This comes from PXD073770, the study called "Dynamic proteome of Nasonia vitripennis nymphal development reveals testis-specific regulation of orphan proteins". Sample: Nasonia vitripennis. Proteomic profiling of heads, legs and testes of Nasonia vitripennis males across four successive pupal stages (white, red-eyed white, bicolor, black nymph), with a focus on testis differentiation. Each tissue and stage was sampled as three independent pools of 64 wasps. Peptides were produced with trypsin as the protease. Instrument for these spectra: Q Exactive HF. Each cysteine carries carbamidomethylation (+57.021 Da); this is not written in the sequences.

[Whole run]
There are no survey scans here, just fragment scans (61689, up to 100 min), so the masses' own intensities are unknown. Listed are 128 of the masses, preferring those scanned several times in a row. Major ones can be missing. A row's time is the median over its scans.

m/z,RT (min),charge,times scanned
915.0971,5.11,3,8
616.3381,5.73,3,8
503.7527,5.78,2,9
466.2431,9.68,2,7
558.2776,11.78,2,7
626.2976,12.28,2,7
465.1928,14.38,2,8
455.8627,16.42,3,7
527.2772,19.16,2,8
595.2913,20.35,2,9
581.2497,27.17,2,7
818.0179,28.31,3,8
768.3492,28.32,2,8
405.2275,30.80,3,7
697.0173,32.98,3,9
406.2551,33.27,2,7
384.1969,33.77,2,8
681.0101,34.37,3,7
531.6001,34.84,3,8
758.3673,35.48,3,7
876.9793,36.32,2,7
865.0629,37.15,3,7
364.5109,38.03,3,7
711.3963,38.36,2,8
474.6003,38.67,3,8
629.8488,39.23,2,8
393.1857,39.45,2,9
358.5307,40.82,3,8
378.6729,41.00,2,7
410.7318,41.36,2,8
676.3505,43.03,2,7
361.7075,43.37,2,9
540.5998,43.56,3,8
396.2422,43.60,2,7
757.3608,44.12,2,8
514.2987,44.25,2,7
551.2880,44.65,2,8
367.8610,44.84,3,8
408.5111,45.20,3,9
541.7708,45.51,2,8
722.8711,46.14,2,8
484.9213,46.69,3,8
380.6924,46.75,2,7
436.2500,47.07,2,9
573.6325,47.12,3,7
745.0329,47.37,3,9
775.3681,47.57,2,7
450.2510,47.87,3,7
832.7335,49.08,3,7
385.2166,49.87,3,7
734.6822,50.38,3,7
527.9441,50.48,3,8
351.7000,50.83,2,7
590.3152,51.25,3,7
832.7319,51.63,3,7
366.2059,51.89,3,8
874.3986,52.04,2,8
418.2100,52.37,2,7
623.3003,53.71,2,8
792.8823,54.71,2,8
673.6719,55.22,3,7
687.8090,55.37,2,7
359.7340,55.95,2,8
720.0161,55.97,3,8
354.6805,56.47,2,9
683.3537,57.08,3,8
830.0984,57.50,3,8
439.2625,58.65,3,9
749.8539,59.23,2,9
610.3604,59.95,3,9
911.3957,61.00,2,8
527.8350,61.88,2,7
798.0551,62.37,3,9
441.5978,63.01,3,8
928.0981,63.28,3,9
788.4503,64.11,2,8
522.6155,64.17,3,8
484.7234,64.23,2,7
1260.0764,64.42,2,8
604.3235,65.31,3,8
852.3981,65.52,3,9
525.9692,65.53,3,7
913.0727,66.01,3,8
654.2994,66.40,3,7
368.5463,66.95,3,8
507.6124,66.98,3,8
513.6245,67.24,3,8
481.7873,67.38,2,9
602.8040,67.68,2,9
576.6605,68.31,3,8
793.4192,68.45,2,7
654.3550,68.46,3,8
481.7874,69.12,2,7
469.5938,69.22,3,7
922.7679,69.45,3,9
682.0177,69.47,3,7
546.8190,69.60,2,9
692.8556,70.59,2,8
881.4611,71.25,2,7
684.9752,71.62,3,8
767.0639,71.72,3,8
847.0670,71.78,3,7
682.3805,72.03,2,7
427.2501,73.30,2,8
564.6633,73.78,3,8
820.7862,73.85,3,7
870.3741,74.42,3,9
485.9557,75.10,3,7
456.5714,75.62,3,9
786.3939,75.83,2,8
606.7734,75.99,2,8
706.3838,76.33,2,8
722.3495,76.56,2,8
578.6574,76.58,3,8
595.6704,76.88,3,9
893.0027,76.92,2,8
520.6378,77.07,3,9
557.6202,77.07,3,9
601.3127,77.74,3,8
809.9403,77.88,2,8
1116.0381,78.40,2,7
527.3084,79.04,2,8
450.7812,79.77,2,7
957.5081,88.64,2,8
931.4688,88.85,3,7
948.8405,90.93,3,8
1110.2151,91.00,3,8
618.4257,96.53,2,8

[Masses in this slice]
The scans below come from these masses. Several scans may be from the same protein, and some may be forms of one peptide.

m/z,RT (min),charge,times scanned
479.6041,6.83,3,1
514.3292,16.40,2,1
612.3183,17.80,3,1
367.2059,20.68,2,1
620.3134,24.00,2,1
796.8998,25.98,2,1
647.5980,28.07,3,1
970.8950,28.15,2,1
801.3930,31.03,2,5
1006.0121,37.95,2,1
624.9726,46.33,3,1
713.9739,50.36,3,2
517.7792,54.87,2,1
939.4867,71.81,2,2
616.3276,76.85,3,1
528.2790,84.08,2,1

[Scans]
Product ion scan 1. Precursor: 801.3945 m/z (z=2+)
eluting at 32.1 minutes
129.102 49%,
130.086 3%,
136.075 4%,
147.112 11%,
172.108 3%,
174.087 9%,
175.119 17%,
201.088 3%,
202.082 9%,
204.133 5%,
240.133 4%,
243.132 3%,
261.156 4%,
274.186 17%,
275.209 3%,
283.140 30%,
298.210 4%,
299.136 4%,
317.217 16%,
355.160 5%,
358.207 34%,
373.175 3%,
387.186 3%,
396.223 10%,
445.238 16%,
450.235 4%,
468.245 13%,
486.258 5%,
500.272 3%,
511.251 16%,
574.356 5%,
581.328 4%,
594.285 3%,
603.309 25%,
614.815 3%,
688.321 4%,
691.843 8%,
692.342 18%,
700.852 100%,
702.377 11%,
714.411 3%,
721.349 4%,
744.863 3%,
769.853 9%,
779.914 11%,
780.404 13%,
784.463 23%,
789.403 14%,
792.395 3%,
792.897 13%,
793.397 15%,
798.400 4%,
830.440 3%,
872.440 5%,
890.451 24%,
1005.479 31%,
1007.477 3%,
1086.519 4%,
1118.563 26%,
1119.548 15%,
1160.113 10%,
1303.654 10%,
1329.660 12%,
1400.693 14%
Peak assignments:
129.102	y1-H2O
130.086	y1-NH3
147.112	y1
174.087	a2
202.082	b2
204.133	y2
261.156	y3
283.140	PGQ internal
299.136	b3
358.207	y4
396.223	PGQL internal
445.238	y5
511.251	PGQLD internal
603.309	y7
614.815	y13-H2O++
691.843	y15-H2O++
692.342	y15-NH3++
700.852	y15++
702.377	y8
789.403	y9
792.395	precursor-H2O++
872.440	y10-H2O
890.451	y10
1005.479	y11
1118.563	y12
1303.654	y14
1400.693	y15
Ranked matches:
1. NSPGQLDTSVGTSPGGK | 0.99
Source protein: MAP/microtubule affinity-regulating kinase 3 (A0A7M7QV85)

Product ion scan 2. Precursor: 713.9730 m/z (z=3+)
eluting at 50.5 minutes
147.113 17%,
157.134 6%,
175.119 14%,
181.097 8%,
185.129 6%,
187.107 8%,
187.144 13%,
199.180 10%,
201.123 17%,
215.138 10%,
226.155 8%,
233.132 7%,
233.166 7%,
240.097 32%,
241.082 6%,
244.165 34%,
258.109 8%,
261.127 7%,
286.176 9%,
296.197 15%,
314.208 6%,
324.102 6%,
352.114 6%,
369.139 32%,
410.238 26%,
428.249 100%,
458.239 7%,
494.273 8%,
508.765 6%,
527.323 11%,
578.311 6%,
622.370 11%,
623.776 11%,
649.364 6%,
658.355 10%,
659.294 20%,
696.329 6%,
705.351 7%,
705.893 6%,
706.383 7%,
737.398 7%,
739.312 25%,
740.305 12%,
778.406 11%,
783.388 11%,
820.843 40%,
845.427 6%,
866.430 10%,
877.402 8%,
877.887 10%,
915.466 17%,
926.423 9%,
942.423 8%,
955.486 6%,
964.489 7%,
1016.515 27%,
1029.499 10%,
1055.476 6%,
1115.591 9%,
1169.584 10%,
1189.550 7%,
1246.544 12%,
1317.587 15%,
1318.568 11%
Peak assignments:
175.119	y1
240.097	b2-H2O
241.082	b2-NH3
258.109	b2
369.139	b3-H2O
494.273	y4
622.370	y5
623.776	y10++
659.294	y11++
737.398	y6
739.312	y12++
820.843	y13++
866.430	y7
877.402	y14++
1029.499	y8
1189.550	y9
1246.544	y10
1317.587	y11
Ranked matches:
1. EQEIYCAGCYEDKFATR | 0.99
Source protein: LIM zinc-binding domain-containing protein (A0A7M7Q557)

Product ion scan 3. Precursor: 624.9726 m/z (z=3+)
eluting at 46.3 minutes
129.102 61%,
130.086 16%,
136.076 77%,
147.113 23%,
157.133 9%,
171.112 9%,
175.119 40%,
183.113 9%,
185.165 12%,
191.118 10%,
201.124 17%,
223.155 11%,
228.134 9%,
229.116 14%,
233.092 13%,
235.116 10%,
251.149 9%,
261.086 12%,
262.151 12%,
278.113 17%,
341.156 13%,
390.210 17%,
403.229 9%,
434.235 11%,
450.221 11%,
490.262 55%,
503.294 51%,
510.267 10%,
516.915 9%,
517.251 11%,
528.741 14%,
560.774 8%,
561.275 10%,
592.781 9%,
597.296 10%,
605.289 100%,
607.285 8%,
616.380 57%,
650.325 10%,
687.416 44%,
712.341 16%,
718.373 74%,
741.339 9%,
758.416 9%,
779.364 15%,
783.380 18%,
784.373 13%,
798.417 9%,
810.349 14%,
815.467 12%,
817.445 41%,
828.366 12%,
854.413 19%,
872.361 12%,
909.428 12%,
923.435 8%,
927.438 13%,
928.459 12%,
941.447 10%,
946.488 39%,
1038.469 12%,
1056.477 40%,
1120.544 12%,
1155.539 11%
Peak assignments:
136.076	immonium Y
175.119	y1
201.124	VE-CO internal
229.116	VE internal
261.086	b2-NH3
278.113	b2
403.229	y3
490.262	y4
528.741	b9++
605.289	y5
650.325	PHTQSV internal
718.373	y6
741.339	b6
798.417	y14++
810.349	b7-H2O
817.445	y7
828.366	b7
909.428	b8-H2O
927.438	b8
928.459	y8-H2O
946.488	y8
1038.469	b9-H2O
1056.477	b9
1155.539	b10
Ranked matches:
1. YNPHTQSVEVLDSVER | 0.99
Source protein: Biopterin-dependent aromatic amino acid hydroxylase family profile domain-containing protein (A0A7M7H311)
Probable co-eluting peptide: ALHDQFAASNQAILQSR (3+), giving y2 262.151, y3 390.210, y4 503.294, y5 616.380, y6 687.416, b6 712.341, b7 783.380, b8 854.413, b9 941.447

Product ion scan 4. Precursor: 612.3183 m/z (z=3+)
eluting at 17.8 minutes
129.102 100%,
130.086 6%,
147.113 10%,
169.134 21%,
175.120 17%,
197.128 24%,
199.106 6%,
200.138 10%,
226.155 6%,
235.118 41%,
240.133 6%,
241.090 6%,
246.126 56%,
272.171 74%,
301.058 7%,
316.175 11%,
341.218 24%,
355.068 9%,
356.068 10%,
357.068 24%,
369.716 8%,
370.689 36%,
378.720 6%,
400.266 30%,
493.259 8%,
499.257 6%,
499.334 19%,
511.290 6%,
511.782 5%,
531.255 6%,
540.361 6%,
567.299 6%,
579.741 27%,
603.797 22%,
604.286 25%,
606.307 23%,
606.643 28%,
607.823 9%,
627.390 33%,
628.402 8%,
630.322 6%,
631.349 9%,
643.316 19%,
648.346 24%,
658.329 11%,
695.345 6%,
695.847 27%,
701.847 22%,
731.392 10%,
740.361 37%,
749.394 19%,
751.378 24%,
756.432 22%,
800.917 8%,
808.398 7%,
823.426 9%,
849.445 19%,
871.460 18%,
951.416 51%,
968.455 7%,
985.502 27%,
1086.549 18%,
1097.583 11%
Peak assignments:
169.134	PV-CO internal
175.120	y1
197.128	PV internal
226.155	KP internal
235.118	b2
272.171	y2
316.175	b3-H2O
369.716	y6-H2O++
378.720	y6++
400.266	y3
493.259	y8++
499.334	y4
531.255	b11-H2O++
606.307	precursor-H2O+++
606.643	precursor-NH3+++
627.390	y5
648.346	b7
658.329	y12++
701.847	y13++
749.394	b8
751.378	y14++
756.432	y6
800.917	y15++
849.445	y16++
871.460	y7
985.502	y8
1086.549	y9
Ranked matches:
1. HPVVSGATTNDEQVKPR | 0.99
Source protein: MAP/microtubule affinity-regulating kinase 3 (A0A7M7QV85)

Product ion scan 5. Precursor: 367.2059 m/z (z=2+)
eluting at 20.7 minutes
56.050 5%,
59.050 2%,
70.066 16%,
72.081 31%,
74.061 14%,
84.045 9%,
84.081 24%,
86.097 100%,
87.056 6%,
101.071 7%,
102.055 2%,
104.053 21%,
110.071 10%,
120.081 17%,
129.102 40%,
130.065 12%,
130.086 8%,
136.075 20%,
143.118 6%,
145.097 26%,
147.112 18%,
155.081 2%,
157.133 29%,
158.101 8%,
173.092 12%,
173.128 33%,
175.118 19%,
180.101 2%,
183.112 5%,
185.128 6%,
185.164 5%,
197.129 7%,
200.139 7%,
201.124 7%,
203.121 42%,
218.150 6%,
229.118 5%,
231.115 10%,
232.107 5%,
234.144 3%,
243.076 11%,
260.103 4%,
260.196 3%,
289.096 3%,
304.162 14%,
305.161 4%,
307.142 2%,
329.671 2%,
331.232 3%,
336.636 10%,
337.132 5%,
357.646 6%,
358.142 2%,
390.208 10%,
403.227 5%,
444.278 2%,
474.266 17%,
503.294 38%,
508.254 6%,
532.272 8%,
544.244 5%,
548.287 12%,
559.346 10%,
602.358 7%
Peak assignments: no ion series assigned
Ranked matches: not identified

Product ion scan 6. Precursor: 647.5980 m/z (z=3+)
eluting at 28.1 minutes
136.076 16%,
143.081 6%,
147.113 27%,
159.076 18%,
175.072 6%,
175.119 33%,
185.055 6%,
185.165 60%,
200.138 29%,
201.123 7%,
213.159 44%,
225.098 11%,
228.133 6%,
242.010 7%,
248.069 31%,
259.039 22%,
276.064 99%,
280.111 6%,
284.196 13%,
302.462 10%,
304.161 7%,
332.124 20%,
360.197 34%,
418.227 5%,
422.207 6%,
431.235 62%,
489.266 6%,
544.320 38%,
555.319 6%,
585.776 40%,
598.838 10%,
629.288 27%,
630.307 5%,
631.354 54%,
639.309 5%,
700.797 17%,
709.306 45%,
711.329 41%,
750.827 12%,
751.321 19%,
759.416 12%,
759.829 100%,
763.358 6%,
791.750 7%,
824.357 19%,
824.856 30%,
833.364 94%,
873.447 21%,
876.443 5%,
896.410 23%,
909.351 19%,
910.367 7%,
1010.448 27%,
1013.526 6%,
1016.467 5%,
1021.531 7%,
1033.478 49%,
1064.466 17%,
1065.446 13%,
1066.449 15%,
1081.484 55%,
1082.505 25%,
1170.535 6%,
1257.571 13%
Peak assignments:
175.119	y1
201.123	SL internal
225.098	SH internal
248.069	a2
276.064	b2
360.197	y3
431.235	y4
544.320	y5
585.776	y10++
629.288	y11++
631.354	y6
700.797	y12-NH3++
709.306	y12++
750.827	y13-H2O++
751.321	y13-NH3++
759.416	y7
759.829	y13++
824.357	y14-H2O++
824.856	y14-NH3++
833.364	y14++
873.447	y8
1016.467	y9-NH3
1033.478	y9
1170.535	y10
1257.571	y11
Ranked matches:
1. DCFTCSHCNQSLAGQR | 0.99
Source protein: LIM zinc-binding domain-containing protein (A0A7M7Q557)
Probable co-eluting peptide: VLANGQGGTFSDK (2+), giving y1 147.113, b2 213.159, b3 284.196, y7 711.329, y9 896.410, y10 1010.448, y11 1081.484

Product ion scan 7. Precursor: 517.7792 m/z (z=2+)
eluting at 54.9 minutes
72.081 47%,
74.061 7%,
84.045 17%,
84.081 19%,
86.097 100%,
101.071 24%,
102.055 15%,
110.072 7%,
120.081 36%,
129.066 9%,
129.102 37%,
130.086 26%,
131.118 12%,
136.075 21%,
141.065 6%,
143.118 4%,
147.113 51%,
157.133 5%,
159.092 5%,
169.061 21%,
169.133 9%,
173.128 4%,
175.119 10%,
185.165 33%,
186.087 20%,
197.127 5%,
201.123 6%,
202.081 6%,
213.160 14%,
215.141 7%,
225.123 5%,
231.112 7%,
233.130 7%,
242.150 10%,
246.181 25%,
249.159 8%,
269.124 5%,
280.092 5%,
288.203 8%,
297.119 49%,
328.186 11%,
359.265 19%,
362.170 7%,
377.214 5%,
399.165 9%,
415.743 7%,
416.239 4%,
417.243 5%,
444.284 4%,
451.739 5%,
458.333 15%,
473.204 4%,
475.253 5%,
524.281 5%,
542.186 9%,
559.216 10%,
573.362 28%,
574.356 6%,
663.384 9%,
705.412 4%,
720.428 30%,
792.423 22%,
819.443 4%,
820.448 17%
Peak assignments:
72.081	immonium V
84.045	immonium E-H2O
84.081	immonium K-NH3
86.097	immonium L/I
101.071	immonium Q
102.055	a1
120.081	immonium F
129.102	y1-H2O
130.086	y1-NH3
147.113	y1
169.061	b2-H2O
185.165	VL-CO internal
186.087	GQ internal
213.160	VL internal
246.181	y2
297.119	b3-H2O
328.186	DVL internal
359.265	y3
362.170	FDV internal
415.743	y7-H2O++
458.333	y4
475.253	FDVL internal
559.216	b5-H2O
573.362	y5
720.428	y6
Ranked matches:
1. EGQFDVLVK | 0.99
Source protein: Biopterin-dependent aromatic amino acid hydroxylase family profile domain-containing protein (A0A7M7H311)

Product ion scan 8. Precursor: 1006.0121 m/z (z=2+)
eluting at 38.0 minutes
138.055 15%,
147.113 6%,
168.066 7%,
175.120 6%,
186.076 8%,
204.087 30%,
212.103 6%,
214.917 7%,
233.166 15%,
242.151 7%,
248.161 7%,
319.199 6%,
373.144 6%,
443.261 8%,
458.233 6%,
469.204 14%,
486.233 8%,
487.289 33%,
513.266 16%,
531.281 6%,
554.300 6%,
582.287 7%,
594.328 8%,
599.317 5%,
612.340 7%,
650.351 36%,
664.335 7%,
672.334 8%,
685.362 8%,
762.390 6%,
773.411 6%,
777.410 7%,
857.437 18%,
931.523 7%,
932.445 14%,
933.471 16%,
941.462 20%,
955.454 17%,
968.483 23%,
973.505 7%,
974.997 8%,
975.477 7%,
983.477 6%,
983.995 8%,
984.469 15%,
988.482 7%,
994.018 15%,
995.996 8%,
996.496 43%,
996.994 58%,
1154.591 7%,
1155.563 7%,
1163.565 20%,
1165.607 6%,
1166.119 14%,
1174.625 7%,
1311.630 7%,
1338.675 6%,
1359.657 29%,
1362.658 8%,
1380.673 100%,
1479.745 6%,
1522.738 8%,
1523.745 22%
Peak assignments:
147.113	y1
513.266	b5-H2O
531.281	b5
612.340	b6-H2O
685.362	y6
932.445	b18++
968.483	y9
996.496	precursor-H2O++
996.994	precursor-NH3++
1154.591	y11
1362.658	y13-H2O
1380.673	y13
1479.745	y14
Ranked matches:
1. STLQTVPESVPADHVTNSK as its M+1 isotope | 0.85
Source protein: MAP/microtubule affinity-regulating kinase 3 (A0A7M7QV85)

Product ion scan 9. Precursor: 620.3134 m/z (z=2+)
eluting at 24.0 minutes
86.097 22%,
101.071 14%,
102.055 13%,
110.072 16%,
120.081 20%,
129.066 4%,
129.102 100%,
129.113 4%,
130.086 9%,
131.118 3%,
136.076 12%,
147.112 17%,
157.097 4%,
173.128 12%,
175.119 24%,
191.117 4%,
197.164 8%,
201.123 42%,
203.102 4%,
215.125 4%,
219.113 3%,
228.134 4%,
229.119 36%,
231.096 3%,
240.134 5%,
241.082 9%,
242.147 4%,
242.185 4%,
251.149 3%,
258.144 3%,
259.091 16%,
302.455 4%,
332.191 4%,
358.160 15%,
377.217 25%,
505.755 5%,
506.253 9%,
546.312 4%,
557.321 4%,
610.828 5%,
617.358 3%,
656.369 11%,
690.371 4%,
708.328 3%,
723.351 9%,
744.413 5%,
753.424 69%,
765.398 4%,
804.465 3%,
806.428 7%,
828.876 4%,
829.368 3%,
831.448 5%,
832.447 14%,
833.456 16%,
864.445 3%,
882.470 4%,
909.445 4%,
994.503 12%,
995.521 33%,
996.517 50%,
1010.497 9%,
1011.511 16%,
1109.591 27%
Peak assignments:
101.071	immonium Q
102.055	immonium E
129.102	y1-H2O
130.086	y1-NH3
147.112	y1
201.123	a2
229.119	b2
258.144	y2-NH3
332.191	y3
358.160	b3
377.217	y7++
506.253	y9++
656.369	y6
753.424	y7
864.445	y8-H2O
882.470	y8
1011.511	y9
Ranked matches:
1. VEEEPPQVGQK | 0.99
Source protein: Nicotinate phosphoribosyltransferase (A0A7M7QE81)

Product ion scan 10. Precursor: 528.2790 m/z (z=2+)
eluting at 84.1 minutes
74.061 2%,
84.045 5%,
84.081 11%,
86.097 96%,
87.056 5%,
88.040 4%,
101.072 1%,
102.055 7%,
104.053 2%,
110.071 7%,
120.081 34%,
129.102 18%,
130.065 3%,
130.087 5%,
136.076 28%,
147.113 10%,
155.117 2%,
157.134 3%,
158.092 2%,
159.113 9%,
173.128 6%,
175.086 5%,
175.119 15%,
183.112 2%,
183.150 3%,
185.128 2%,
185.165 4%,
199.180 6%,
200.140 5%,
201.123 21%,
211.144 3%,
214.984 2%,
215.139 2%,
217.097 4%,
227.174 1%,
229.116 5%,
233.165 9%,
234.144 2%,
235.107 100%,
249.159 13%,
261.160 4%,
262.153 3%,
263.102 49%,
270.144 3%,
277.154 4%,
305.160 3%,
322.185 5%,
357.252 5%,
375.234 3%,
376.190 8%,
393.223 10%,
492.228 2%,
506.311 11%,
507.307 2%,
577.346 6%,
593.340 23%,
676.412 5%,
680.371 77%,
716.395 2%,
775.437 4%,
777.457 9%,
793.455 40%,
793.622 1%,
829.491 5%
Peak assignments:
86.097	immonium L/I
88.040	a1
120.081	immonium F
157.134	LA-CO internal
158.092	y1-NH3
173.128	LS-CO internal
175.119	y1
183.112	LS-H2O internal
185.128	LA internal
201.123	LS internal
233.165	FL-CO internal
235.107	a2
261.160	FL internal
263.102	b2
305.160	y2-NH3
322.185	y2
376.190	b3
393.223	y3
506.311	y4
593.340	y5
680.371	y6
793.455	y7
Ranked matches:
1. DFLSSLAFR | 0.99
Source protein: Biopterin-dependent aromatic amino acid hydroxylase family profile domain-containing protein (A0A7M7H311)

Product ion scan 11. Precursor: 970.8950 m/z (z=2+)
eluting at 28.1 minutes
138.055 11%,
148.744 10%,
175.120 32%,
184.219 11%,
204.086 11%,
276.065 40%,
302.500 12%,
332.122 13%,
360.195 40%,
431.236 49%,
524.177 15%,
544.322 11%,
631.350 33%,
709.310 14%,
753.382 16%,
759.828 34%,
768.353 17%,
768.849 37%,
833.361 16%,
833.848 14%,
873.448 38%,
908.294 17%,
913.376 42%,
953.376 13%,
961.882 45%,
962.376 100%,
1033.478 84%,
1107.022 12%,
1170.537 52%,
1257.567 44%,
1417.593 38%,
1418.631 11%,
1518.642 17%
Same neutral mass as scan 6, in a different charge state and at about the same time. Recurring here: that scan's y6, y8, y9, y10, y11, y12++, y13++ and y14++.
Peak assignments:
175.120	y1
276.065	b2
360.195	y3
431.236	y4
524.177	b4
544.322	y5
631.350	y6
709.310	y12++
759.828	y13++
833.361	y14++
873.448	y8
908.294	b7
913.376	y15++
961.882	precursor-H2O++
962.376	precursor-NH3++
1033.478	y9
1170.537	y10
1257.567	y11
1417.593	y12
1518.642	y13
Ranked matches:
1. DCFTCSHCNQSLAGQR | 0.99
Source protein: LIM zinc-binding domain-containing protein (A0A7M7Q557)

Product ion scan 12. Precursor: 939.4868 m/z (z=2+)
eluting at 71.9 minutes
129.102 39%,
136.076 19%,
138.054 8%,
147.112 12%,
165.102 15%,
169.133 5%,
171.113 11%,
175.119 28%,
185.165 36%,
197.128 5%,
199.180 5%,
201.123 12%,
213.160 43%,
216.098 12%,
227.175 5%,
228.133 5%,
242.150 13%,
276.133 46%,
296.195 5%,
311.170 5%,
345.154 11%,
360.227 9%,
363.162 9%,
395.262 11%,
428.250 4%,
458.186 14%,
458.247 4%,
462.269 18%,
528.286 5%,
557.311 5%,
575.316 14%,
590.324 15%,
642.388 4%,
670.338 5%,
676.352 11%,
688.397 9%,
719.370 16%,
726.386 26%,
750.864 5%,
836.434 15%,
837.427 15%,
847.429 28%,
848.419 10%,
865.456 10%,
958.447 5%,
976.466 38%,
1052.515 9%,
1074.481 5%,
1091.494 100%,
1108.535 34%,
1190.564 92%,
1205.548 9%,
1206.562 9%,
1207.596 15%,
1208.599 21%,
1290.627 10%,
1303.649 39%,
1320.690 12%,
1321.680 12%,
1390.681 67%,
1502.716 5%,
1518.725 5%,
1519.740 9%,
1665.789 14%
Peak assignments:
175.119	y1
185.165	a2
201.123	SL internal
213.160	b2
216.098	QS internal
276.133	FQ internal
360.227	b3
428.250	QSLV internal
462.269	y4
557.311	b5-H2O
575.316	b5
590.324	y5
688.397	b6
719.370	y6
750.864	y13-H2O++
847.429	y7
958.447	y8-H2O
976.466	y8
1074.481	y9-NH3
1091.494	y9
1190.564	y10
1303.649	y11
1390.681	y12
1518.725	y13
1519.740	y13 13C
1665.789	y14
Ranked matches:
1. LVFQSLVDEQEQSTVR | 0.99
Source protein: Uncharacterized protein (A0A7M7PY42)

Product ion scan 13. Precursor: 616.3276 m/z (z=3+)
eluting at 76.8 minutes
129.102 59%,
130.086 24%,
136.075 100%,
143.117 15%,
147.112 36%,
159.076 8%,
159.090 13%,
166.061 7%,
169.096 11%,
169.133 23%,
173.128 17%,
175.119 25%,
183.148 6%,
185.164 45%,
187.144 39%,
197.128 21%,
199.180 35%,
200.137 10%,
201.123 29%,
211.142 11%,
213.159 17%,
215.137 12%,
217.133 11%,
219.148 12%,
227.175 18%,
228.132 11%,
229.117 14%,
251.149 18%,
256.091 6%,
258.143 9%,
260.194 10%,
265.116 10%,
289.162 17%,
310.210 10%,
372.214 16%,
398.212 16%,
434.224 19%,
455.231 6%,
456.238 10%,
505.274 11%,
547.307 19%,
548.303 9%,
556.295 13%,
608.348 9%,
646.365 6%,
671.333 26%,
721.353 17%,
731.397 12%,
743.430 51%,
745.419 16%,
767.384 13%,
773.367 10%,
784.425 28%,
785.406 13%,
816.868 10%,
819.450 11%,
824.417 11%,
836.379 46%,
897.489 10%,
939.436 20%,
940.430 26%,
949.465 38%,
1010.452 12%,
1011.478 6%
Peak assignments:
129.102	y1-H2O
130.086	y1-NH3
147.112	y1
201.123	a2
229.117	b2
260.194	y2
505.274	y4
671.333	b6
721.353	y6
767.384	b7-NH3
784.425	b7
836.379	y7
897.489	b8
949.465	y8
Ranked matches:
1. DLKAENLLLDSEMNIK as its M+1 isotope | 0.99
Source protein: MAP/microtubule affinity-regulating kinase 3 (A0A7M7QV85)

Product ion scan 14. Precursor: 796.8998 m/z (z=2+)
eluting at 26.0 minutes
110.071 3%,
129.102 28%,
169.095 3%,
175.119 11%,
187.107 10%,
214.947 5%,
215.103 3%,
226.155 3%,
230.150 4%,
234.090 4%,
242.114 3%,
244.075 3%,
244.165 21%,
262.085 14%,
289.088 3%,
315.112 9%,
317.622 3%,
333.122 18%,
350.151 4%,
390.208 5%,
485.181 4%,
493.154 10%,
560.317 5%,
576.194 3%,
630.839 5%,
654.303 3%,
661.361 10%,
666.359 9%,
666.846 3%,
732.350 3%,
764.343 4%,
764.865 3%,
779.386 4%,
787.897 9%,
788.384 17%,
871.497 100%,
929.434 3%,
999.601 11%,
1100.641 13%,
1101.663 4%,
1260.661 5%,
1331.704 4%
Peak assignments:
175.119	y1
226.155	KP internal
230.150	TK internal
234.090	a2
244.075	b2-H2O
262.085	b2
315.112	b3-H2O
333.122	b3
390.208	y4
493.154	b4
560.317	y6
576.194	b5-H2O
630.839	y12++
661.361	y7
666.359	y13++
787.897	precursor-H2O++
788.384	precursor-NH3++
871.497	y9
999.601	y10
1100.641	y11
1260.661	y12
1331.704	y13
Ranked matches:
1. CTACTKPITGIGGTR | 0.99
Source protein: LIM zinc-binding domain-containing protein (A0A7M7Q557)

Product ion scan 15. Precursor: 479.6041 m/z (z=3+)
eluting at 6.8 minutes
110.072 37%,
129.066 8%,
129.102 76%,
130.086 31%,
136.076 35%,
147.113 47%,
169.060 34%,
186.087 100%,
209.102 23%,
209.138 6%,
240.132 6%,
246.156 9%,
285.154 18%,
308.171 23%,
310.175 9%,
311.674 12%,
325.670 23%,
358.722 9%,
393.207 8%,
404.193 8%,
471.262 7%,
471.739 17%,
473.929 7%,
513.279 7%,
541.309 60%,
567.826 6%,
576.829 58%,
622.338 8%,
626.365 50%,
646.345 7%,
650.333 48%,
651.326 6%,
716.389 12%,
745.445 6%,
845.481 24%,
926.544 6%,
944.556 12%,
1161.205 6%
Peak assignments:
110.072	immonium H
129.102	y1-H2O
130.086	y1-NH3
147.113	y1
169.060	b2-NH3
186.087	b2
209.102	AH internal
285.154	b3
308.171	VAH internal
358.722	y6++
473.929	precursor-NH3+++
541.309	y9++
567.826	y10-H2O++
576.829	y10++
626.365	y11++
845.481	y7
926.544	y8-H2O
944.556	y8
Ranked matches:
1. GQVAHVETRPSKK | 0.99
Source protein: Biopterin-dependent aromatic amino acid hydroxylase family profile domain-containing protein (A0A7M7H311)

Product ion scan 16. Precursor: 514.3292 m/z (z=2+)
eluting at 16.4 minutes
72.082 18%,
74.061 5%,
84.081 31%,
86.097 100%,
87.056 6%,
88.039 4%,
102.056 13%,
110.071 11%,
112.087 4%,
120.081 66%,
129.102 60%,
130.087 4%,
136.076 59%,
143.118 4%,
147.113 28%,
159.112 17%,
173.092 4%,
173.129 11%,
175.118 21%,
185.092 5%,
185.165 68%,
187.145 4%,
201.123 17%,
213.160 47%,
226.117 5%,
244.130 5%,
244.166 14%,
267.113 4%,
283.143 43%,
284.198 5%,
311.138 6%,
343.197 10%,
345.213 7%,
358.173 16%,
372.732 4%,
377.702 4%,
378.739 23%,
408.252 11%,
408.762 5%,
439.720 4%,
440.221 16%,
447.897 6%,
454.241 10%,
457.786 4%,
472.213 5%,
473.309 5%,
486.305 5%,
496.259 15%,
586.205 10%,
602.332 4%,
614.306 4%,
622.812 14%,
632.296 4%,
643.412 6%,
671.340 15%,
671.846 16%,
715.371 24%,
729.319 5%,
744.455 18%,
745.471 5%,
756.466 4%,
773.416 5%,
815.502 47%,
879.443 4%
Peak assignments:
72.082	immonium V
74.061	immonium T
84.081	immonium K-NH3
86.097	immonium L/I
129.102	y1-H2O
130.087	y1-NH3
147.113	y1
185.165	a2
213.160	b2
226.117	ATA-H2O internal
244.130	ATA internal
284.198	b3
343.197	VATA internal
345.213	y3
372.732	y7++
408.252	y8++
457.786	y9++
473.309	y4
643.412	y6
744.455	y7
815.502	y8
Ranked matches:
1. IVATAVKPTK | 0.99
Source protein: FGGY carbohydrate kinase domain-containing protein (100117745, A0A7M7PZV2)

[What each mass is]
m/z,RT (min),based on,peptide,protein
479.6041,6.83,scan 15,GQVAHVETRPSKK,Biopterin-dependent aromatic amino acid hydroxylase family profile domain-containing protein (A0A7M7H311)
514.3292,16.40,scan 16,IVATAVKPTK,FGGY carbohydrate kinase domain-containing protein (A0A7M7PZV2)
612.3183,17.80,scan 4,HPVVSGATTNDEQVKPR,MAP/microtubule affinity-regulating kinase 3 (A0A7M7QV85)
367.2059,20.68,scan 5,unknown,-
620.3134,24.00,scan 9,VEEEPPQVGQK,Nicotinate phosphoribosyltransferase (A0A7M7QE81)
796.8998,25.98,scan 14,CTACTKPITGIGGTR,LIM zinc-binding domain-containing protein (A0A7M7Q557)
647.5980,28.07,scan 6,DCFTCSHCNQSLAGQR,LIM zinc-binding domain-containing protein (A0A7M7Q557)
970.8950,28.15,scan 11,DCFTCSHCNQSLAGQR,LIM zinc-binding domain-containing protein (A0A7M7Q557)
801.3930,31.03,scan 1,NSPGQLDTSVGTSPGGK,MAP/microtubule affinity-regulating kinase 3 (A0A7M7QV85)
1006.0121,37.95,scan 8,STLQTVPESVPADHVTNSK as its M+1 isotope,MAP/microtubule affinity-regulating kinase 3 (A0A7M7QV85)
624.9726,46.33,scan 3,YNPHTQSVEVLDSVER,Biopterin-dependent aromatic amino acid hydroxylase family profile domain-containing protein (A0A7M7H311)
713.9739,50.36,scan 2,EQEIYCAGCYEDKFATR,LIM zinc-binding domain-containing protein (A0A7M7Q557)
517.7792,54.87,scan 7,EGQFDVLVK,Biopterin-dependent aromatic amino acid hydroxylase family profile domain-containing protein (A0A7M7H311)
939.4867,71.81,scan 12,LVFQSLVDEQEQSTVR,Uncharacterized protein (A0A7M7PY42)
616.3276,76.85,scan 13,DLKAENLLLDSEMNIK as its M+1 isotope,MAP/microtubule affinity-regulating kinase 3 (A0A7M7QV85)
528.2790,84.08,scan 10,DFLSSLAFR,Biopterin-dependent aromatic amino acid hydroxylase family profile domain-containing protein (A0A7M7H311)

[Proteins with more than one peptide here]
- Scans 1, 4, 8 and 13: 4 peptides of MAP/microtubule affinity-regulating kinase 3 (A0A7M7QV85). These scans cover residues 7-25, 193-208, 518-534 and 724-740 of its 837 residues.
- Scans 2, 6, 11 and 14: 3 peptides of LIM zinc-binding domain-containing protein (A0A7M7Q557). These scans cover residues 212-228, 251-266 and 288-302 of its 348 residues.
- Scans 3, 7, 10 and 15: 4 peptides of Biopterin-dependent aromatic amino acid hydroxylase family profile domain-containing protein (A0A7M7H311). These scans cover residues 172-193, 366-374 and 527-542 of its 569 residues.